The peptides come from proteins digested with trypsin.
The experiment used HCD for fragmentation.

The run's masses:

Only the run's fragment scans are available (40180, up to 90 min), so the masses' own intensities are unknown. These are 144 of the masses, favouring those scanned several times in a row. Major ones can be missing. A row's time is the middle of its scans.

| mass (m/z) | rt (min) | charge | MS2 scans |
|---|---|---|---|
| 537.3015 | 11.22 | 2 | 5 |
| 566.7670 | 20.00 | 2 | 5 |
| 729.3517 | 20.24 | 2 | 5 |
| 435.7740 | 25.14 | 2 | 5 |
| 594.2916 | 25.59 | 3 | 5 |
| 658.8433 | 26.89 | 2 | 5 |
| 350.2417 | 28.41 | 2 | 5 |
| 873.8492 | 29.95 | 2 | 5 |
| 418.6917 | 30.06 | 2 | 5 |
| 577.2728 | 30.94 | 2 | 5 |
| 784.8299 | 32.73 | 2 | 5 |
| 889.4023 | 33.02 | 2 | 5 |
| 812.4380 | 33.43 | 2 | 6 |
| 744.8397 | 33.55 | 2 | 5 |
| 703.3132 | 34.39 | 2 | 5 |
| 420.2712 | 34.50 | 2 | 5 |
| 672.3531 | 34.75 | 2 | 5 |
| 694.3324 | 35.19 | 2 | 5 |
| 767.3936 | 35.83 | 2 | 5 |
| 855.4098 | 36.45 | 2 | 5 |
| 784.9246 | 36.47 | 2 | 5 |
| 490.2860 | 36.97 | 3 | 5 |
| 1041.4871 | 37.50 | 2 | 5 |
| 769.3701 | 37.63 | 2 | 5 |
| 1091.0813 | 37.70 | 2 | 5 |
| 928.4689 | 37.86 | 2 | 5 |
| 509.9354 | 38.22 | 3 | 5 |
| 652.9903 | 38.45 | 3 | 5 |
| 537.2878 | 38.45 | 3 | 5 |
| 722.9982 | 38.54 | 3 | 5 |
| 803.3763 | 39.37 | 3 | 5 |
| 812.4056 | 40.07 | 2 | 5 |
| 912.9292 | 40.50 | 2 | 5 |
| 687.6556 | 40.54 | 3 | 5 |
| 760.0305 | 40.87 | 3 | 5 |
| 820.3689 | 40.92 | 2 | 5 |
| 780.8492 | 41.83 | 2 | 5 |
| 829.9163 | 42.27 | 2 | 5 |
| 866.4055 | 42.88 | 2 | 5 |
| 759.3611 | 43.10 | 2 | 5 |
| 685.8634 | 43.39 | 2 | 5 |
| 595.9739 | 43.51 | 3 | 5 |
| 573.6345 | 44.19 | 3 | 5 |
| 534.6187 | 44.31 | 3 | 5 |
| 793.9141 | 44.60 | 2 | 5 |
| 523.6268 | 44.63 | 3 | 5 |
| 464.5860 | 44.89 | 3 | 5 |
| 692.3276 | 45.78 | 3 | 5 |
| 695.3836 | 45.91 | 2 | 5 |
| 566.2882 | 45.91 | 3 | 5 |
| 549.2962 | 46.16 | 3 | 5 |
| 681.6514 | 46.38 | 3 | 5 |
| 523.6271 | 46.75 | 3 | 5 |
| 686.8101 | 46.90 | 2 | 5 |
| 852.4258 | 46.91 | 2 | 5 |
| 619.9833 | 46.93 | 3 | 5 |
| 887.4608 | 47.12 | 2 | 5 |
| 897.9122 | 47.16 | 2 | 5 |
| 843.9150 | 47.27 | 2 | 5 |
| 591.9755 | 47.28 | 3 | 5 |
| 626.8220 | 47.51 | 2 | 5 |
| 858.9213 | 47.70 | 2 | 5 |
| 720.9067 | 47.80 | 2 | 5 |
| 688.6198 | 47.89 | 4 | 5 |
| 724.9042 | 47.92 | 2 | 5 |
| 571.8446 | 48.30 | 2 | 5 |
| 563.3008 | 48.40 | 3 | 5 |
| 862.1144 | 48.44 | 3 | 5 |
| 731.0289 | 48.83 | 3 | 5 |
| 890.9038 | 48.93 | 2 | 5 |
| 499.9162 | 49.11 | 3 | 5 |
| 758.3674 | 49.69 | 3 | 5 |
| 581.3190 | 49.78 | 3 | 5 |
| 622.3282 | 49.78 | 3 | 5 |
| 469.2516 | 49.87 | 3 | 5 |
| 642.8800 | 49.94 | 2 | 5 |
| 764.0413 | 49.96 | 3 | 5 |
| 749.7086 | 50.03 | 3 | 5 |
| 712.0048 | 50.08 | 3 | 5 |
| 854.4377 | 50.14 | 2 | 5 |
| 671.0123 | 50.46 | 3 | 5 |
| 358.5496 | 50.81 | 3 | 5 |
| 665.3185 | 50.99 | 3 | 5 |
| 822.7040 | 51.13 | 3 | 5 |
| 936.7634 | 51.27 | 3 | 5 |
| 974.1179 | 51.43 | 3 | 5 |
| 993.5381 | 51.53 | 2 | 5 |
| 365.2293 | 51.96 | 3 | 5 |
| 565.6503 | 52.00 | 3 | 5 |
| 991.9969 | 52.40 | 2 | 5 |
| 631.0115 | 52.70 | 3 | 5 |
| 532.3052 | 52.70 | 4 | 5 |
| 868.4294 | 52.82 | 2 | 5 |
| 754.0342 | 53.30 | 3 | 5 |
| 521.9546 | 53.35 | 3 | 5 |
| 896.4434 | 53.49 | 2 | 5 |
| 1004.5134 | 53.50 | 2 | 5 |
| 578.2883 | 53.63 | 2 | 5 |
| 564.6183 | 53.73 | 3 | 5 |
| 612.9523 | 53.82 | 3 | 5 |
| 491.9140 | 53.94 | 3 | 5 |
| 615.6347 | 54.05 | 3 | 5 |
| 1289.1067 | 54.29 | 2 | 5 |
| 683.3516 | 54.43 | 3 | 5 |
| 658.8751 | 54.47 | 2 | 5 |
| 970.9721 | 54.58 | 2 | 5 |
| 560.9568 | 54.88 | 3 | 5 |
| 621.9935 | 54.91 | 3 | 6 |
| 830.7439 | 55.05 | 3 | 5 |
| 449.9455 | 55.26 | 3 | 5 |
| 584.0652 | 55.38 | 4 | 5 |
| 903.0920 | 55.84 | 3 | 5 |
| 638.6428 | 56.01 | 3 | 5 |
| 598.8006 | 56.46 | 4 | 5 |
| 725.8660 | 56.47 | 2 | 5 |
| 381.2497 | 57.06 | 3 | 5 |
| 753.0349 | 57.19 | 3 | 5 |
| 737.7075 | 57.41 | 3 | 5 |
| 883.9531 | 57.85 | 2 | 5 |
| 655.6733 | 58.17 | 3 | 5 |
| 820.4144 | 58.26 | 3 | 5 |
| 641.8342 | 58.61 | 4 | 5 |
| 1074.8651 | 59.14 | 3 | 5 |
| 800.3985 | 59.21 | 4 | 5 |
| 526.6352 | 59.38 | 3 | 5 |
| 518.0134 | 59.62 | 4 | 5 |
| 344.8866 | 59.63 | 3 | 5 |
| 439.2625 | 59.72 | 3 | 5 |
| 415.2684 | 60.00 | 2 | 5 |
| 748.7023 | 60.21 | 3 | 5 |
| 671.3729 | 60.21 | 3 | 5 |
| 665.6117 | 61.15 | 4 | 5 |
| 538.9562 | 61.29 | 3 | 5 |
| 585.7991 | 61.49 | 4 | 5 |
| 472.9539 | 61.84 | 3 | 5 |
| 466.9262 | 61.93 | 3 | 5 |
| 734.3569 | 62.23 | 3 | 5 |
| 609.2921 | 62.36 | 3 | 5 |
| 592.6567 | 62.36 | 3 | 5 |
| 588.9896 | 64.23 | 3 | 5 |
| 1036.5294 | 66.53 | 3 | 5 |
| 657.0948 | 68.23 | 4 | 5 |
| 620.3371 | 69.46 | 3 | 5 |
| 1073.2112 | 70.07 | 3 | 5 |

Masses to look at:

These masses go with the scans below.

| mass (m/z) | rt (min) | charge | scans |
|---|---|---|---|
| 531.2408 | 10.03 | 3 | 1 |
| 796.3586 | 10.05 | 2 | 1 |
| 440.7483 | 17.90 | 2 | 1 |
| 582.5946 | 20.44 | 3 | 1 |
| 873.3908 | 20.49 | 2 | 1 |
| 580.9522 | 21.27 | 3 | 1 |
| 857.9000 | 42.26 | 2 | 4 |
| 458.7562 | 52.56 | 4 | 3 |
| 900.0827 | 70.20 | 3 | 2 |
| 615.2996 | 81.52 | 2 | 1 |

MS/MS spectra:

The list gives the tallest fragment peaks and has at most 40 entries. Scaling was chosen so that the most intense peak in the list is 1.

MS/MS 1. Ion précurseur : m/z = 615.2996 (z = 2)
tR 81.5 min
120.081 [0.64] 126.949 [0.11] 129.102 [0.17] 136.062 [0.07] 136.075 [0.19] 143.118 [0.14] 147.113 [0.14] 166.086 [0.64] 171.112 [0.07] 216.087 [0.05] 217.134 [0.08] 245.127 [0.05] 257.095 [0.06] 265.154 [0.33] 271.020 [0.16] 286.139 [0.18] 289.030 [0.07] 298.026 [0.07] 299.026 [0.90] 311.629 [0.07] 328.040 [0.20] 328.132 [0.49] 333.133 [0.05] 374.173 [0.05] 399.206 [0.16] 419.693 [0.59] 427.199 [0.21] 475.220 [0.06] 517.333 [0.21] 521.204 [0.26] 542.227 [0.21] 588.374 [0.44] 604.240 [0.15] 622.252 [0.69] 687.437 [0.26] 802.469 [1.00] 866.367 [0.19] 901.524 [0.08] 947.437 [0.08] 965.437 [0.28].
Proposed peptides: {"TPEFM(ox)PFVVF": 0.99}
Fragment annotation: [(120.081, "F immonium"), (166.086, "y1"), (171.112, "a2"), (265.154, "y2"), (475.220, "b4"), (521.204, "internal-PEFM(ox)"), (604.240, "b5-H2O"), (622.252, "b5"), (866.367, "b7"), (947.437, "b8-H2O"), (965.437, "b8")]

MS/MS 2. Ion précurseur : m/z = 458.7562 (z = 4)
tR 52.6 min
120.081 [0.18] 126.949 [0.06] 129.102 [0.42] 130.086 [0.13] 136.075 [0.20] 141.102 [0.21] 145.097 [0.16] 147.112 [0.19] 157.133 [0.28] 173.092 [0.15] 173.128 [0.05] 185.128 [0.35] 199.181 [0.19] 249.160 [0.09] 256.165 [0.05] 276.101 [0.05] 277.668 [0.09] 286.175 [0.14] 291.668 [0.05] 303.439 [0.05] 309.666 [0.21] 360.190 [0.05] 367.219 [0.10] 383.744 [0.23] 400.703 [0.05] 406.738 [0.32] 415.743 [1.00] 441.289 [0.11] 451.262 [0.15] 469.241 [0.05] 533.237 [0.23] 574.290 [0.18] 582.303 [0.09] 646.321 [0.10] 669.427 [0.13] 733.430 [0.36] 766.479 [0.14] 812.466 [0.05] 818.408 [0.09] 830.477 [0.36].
Proposed peptides: {"M(ox)QKEITALAPPTM(ox)KIK": 0.99}
Fragment annotation: [(129.102, "y1-H2O"), (130.086, "y1-NH3"), (145.097, "internal-TA-CO"), (147.112, "y1"), (157.133, "internal-AL-CO"), (173.092, "internal-TA"), (185.128, "internal-AL"), (256.165, "internal-ALA"), (276.101, "b2"), (286.175, "internal-ITA"), (367.219, "y6^2+"), (383.744, "y7-CH4SO^2+"), (400.703, "b7-H2O^2+"), (406.738, "y7-H2O^2+"), (415.743, "y7^2+"), (451.262, "y8^2+"), (469.241, "b4-CH4SO"), (533.237, "b4"), (646.321, "b5"), (669.427, "y6-CH4SO"), (733.430, "y6"), (766.479, "y7-CH4SO"), (812.466, "y7-H2O"), (818.408, "b7"), (830.477, "y7")]

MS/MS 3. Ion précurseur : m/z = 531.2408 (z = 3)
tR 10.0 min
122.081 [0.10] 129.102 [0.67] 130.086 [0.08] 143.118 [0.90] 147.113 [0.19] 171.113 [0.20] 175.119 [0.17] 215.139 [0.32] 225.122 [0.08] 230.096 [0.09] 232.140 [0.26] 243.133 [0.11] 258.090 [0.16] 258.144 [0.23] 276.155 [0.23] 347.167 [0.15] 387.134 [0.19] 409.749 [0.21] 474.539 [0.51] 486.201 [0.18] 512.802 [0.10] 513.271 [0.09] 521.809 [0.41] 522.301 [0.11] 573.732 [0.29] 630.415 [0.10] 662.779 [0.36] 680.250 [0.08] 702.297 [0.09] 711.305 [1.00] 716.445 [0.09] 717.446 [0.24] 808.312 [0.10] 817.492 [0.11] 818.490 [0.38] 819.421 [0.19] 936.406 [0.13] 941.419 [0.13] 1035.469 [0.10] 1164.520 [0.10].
Proposed peptides: {"GIPC(cam)EVKQEC(cam)DEK": 0.99}
Fragment annotation: [(129.102, "y1-H2O"), (130.086, "y1-NH3"), (143.118, "a2"), (147.113, "y1"), (171.113, "b2"), (230.096, "internal-PC(cam)-CO"), (258.090, "internal-PC(cam)"), (258.144, "y2-H2O"), (276.155, "y2"), (387.134, "internal-PC(cam)E"), (474.539, "y11^3+"), (486.201, "internal-PC(cam)EV"), (662.779, "y10^2+"), (680.250, "y5"), (702.297, "y11-H2O^2+"), (711.305, "y11^2+"), (808.312, "y6"), (936.406, "y7"), (1035.469, "y8"), (1164.520, "y9")]

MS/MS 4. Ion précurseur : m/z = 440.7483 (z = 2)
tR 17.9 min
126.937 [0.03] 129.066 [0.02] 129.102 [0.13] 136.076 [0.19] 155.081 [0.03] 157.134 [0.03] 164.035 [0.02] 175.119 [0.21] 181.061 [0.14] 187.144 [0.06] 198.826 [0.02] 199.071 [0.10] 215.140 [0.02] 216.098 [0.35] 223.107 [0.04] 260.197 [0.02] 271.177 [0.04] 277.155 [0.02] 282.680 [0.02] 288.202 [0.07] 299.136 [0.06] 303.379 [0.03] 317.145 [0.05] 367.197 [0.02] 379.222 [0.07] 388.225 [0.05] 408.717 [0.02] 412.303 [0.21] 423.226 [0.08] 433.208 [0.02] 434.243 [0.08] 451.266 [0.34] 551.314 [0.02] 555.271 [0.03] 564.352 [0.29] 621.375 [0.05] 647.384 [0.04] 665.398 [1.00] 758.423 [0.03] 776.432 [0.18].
Proposed peptides: {"SQTIYLR": 0.99}
Fragment annotation: [(136.076, "Y immonium"), (175.119, "y1"), (187.144, "internal-TI-CO"), (199.071, "b2-NH3"), (215.140, "internal-TI"), (216.098, "b2"), (271.177, "y2-NH3"), (277.155, "internal-IY"), (282.680, "y4^2+"), (288.202, "y2"), (299.136, "b3-H2O"), (317.145, "b3"), (388.225, "y6-H2O^2+"), (434.243, "y3-NH3"), (451.266, "y3"), (564.352, "y4"), (647.384, "y5-H2O"), (665.398, "y5"), (776.432, "y6-NH3")]

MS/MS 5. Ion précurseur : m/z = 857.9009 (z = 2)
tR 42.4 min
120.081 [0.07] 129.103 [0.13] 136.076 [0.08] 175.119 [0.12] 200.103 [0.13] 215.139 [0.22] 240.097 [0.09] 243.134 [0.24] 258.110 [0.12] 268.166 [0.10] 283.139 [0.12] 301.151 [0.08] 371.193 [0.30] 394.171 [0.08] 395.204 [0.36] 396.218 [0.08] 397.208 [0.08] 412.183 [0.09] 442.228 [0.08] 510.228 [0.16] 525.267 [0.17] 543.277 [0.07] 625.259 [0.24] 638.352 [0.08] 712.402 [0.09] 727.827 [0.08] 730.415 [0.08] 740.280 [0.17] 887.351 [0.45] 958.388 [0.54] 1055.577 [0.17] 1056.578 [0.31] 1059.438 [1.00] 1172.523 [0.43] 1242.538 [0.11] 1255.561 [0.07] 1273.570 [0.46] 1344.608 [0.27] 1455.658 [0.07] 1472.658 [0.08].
Proposed peptides: {"IEQATLTAFDDDYGR": 0.99}
Fragment annotation: [(120.081, "F immonium"), (136.076, "Y immonium"), (175.119, "y1"), (200.103, "internal-QA"), (215.139, "a2"), (240.097, "internal-EQ-H2O"), (243.134, "b2"), (258.110, "internal-EQ"), (283.139, "internal-QAT-H2O"), (301.151, "internal-QAT"), (371.193, "b3"), (395.204, "y3"), (442.228, "b4"), (510.228, "y4"), (525.267, "b5-H2O"), (543.277, "b5"), (625.259, "y5"), (638.352, "b6-H2O"), (727.827, "y13-H2O^2+"), (740.280, "y6"), (887.351, "y7"), (958.388, "y8"), (1059.438, "y9"), (1172.523, "y10"), (1255.561, "y11-H2O"), (1273.570, "y11"), (1344.608, "y12"), (1472.658, "y13")]

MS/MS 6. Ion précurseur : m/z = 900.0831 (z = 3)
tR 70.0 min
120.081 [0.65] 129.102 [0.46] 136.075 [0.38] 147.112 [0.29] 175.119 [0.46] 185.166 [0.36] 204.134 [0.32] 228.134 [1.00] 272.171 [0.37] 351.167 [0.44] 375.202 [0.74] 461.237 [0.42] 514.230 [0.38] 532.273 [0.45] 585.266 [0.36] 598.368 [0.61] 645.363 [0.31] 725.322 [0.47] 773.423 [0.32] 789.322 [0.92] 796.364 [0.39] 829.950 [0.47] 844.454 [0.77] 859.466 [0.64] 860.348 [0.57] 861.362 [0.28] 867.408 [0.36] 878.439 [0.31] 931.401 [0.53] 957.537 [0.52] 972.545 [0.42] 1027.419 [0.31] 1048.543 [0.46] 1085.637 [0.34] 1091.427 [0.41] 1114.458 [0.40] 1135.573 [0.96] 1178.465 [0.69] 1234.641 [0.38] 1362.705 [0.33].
Proposed peptides: {"LNFVDFATGSLGQGLSC(cam)AAGM(ox)AYM(ox)GK": 0.90}
Fragment annotation: [(120.081, "F immonium"), (129.102, "y1-H2O"), (136.075, "Y immonium"), (147.112, "y1"), (204.134, "y2"), (228.134, "b2"), (351.167, "y3"), (375.202, "b3"), (514.230, "y4"), (585.266, "y5"), (725.322, "y7-CH4SO"), (789.322, "y7"), (796.364, "y8-CH4SO"), (860.348, "y8"), (931.401, "y9"), (1091.427, "y10"), (1114.458, "y11-CH4SO"), (1178.465, "y11")]

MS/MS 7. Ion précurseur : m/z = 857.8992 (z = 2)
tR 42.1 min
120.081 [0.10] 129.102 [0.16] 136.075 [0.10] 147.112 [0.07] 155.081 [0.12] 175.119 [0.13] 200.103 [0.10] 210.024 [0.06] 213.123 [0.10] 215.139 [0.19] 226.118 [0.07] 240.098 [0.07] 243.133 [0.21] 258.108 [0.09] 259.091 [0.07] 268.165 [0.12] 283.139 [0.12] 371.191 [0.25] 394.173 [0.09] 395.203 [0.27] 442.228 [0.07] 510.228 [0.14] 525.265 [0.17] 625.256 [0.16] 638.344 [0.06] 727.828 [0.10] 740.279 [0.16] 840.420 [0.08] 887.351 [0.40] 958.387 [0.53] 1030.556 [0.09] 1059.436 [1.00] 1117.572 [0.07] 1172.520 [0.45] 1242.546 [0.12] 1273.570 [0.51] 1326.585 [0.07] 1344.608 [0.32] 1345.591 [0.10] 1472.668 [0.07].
Same precursor as scan 5 and at about the same time. Shared peaks include scan 5's y6, y7, y8, y9, y10, y11, y12 and y13.
Proposed peptides: {"IEQATLTAFDDDYGR": 0.99}
Fragment annotation: [(120.081, "F immonium"), (136.075, "Y immonium"), (175.119, "y1"), (200.103, "internal-QA"), (215.139, "a2"), (240.098, "internal-EQ-H2O"), (243.133, "b2"), (258.108, "internal-EQ"), (371.191, "b3"), (395.203, "y3"), (442.228, "b4"), (510.228, "y4"), (525.265, "b5-H2O"), (625.256, "y5"), (638.344, "b6-H2O"), (727.828, "y13-H2O^2+"), (740.279, "y6"), (887.351, "y7"), (958.387, "y8"), (1059.436, "y9"), (1172.520, "y10"), (1273.570, "y11"), (1326.585, "y12-H2O"), (1344.608, "y12"), (1472.668, "y13")]

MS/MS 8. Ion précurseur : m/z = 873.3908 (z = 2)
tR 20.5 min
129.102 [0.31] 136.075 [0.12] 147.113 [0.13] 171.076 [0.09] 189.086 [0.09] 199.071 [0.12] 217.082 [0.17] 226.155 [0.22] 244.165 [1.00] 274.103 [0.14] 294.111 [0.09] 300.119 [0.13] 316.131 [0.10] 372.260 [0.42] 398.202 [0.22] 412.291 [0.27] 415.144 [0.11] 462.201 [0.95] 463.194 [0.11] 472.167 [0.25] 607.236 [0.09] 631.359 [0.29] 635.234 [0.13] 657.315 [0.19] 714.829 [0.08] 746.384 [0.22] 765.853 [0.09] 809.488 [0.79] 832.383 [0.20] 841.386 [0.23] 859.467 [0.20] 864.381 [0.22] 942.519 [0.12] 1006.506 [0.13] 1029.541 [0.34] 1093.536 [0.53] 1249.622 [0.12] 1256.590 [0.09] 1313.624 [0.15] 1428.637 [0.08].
Proposed peptides: {"ESTDGYSM(ox)LDC(cam)VKPK": 0.99}
Fragment annotation: [(129.102, "y1-H2O"), (136.075, "Y immonium"), (147.113, "y1"), (189.086, "a2"), (199.071, "b2-H2O"), (217.082, "b2"), (226.155, "y2-H2O"), (244.165, "y2"), (274.103, "internal-TDG"), (300.119, "b3-H2O"), (372.260, "y3"), (415.144, "b4-H2O"), (472.167, "b5-H2O"), (631.359, "y5"), (635.234, "b6-H2O"), (657.315, "y11^2+"), (714.829, "y12^2+"), (746.384, "y6"), (841.386, "p-CH4SO^2+"), (859.467, "y7"), (864.381, "p-H2O^2+"), (1006.506, "y8"), (1029.541, "y9-CH4SO"), (1093.536, "y9"), (1249.622, "y11-CH4SO"), (1256.590, "y10"), (1313.624, "y11"), (1428.637, "y12")]

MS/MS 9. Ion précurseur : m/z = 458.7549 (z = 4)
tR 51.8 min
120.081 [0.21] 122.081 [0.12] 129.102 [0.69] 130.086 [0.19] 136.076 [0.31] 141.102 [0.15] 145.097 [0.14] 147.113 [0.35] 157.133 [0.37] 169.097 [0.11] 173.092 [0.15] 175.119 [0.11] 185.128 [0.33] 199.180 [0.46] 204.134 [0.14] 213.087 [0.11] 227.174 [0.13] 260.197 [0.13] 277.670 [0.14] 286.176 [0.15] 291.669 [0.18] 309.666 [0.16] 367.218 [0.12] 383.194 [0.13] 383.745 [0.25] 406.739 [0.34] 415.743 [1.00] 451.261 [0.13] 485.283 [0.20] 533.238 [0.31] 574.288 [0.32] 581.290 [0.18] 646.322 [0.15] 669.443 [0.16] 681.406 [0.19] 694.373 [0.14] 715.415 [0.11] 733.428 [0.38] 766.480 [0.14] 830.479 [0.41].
Same precursor as scan 2. Recurring here: scan 2's b4, b5, y1, y6, y6^2+, y7, y7^2+ and y8^2+.
Proposed peptides: {"M(ox)QKEITALAPPTM(ox)KIK": 0.90}
Fragment annotation: [(129.102, "y1-H2O"), (130.086, "y1-NH3"), (147.113, "y1"), (260.197, "y2"), (286.176, "internal-ITA"), (367.218, "y6^2+"), (383.745, "y7-CH4SO^2+"), (406.739, "y7-H2O^2+"), (415.743, "y7^2+"), (451.261, "y8^2+"), (533.238, "b4"), (646.322, "b5"), (715.415, "y6-H2O"), (733.428, "y6"), (766.480, "y7-CH4SO"), (830.479, "y7")]

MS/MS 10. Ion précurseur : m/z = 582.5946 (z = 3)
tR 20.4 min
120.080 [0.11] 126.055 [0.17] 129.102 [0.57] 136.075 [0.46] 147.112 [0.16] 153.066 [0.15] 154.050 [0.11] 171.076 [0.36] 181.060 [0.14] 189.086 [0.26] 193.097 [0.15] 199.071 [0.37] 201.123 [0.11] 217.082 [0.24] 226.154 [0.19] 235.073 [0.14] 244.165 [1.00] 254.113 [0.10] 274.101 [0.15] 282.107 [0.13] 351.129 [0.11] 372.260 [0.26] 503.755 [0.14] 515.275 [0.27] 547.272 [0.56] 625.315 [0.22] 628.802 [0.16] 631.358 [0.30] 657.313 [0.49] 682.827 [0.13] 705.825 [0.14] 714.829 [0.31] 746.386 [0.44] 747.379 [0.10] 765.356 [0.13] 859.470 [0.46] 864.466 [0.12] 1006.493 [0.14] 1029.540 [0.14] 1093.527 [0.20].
The same neutral mass as scan 8, at another charge and at about the same time. Shared peaks include that scan's y2, y3, y5, y6, y7, y9, y11^2+ and y12^2+.
Proposed peptides: {"ESTDGYSM(ox)LDC(cam)VKPK": 0.99}
Fragment annotation: [(129.102, "y1-H2O"), (136.075, "Y immonium"), (147.112, "y1"), (189.086, "a2"), (199.071, "b2-H2O"), (217.082, "b2"), (226.154, "y2-H2O"), (235.073, "internal-SM(ox)"), (244.165, "y2"), (274.101, "internal-TDG"), (372.260, "y3"), (503.755, "y8^2+"), (515.275, "y9-CH4SO^2+"), (547.272, "y9^2+"), (625.315, "y11-CH4SO^2+"), (628.802, "y10^2+"), (631.358, "y5"), (657.313, "y11^2+"), (682.827, "y12-CH4SO^2+"), (705.825, "y12-H2O^2+"), (714.829, "y12^2+"), (746.386, "y6"), (765.356, "y13^2+"), (859.470, "y7"), (1029.540, "y9-CH4SO"), (1093.527, "y9")]

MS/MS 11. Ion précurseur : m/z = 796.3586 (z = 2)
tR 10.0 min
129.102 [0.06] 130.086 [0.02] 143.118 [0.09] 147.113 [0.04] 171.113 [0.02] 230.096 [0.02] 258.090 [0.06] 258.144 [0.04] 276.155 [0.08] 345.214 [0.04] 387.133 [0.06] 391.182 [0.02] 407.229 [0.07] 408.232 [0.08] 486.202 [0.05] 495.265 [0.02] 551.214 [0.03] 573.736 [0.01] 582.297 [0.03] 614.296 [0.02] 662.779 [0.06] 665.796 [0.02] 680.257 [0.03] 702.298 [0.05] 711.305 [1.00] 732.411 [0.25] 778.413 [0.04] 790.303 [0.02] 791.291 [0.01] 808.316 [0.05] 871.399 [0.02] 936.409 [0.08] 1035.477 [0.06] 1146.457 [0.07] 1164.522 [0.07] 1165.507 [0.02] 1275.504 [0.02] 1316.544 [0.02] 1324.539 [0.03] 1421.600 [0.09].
Same neutral mass as scan 3, at another charge and at about the same time. The peaks in common include scan 3's y2, y5, y6, y7, y8, y9, y10^2+ and y11^2+.
Proposed peptides: {"GIPC(cam)EVKQEC(cam)DEK": 0.99}
Fragment annotation: [(129.102, "y1-H2O"), (130.086, "y1-NH3"), (143.118, "a2"), (147.113, "y1"), (171.113, "b2"), (230.096, "internal-PC(cam)-CO"), (258.090, "internal-PC(cam)"), (258.144, "y2-H2O"), (276.155, "y2"), (387.133, "internal-PC(cam)E"), (391.182, "y3"), (486.202, "internal-PC(cam)EV"), (551.214, "y4"), (614.296, "internal-PC(cam)EVK"), (662.779, "y10^2+"), (680.257, "y5"), (702.298, "y11-H2O^2+"), (711.305, "y11^2+"), (790.303, "y6-H2O"), (791.291, "y6-NH3"), (808.316, "y6"), (936.409, "y7"), (1035.477, "y8"), (1164.522, "y9"), (1324.539, "y10"), (1421.600, "y11")]

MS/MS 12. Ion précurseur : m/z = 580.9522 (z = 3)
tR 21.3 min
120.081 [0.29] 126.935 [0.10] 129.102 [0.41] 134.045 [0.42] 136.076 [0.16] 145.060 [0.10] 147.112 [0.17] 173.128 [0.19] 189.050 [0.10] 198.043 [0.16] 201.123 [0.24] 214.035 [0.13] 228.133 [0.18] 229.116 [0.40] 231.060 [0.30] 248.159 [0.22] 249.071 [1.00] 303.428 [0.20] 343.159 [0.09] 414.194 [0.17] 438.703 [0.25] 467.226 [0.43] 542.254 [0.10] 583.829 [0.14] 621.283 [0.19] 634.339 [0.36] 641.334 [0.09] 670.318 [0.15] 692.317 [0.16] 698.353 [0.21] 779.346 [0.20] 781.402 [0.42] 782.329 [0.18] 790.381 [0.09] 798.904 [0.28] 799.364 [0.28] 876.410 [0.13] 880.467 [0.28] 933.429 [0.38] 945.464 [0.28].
Proposed peptides: {"GSSNNDTGKVFGSLETK": 0.99}
Fragment annotation: [(120.081, "F immonium"), (129.102, "y1-H2O"), (145.060, "b2"), (147.112, "y1"), (248.159, "y2"), (583.829, "y11^2+"), (634.339, "y6"), (641.334, "y12^2+"), (698.353, "y13^2+"), (781.402, "y7"), (790.381, "y15-NH3^2+"), (798.904, "y15^2+"), (880.467, "y8")]

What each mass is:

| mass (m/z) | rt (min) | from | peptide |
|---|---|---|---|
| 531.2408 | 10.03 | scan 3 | GIPC(cam)EVKQEC(cam)DEK |
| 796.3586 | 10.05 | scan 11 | GIPC(cam)EVKQEC(cam)DEK |
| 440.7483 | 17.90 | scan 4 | SQTIYLR |
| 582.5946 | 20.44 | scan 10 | ESTDGYSM(ox)LDC(cam)VKPK |
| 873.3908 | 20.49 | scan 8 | ESTDGYSM(ox)LDC(cam)VKPK |
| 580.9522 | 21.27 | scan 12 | GSSNNDTGKVFGSLETK |
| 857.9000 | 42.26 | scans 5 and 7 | IEQATLTAFDDDYGR |
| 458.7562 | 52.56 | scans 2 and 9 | M(ox)QKEITALAPPTM(ox)KIK |
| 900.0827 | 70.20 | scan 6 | LNFVDFATGSLGQGLSC(cam)AAGM(ox)AYM(ox)GK |
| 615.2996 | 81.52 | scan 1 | TPEFM(ox)PFVVF |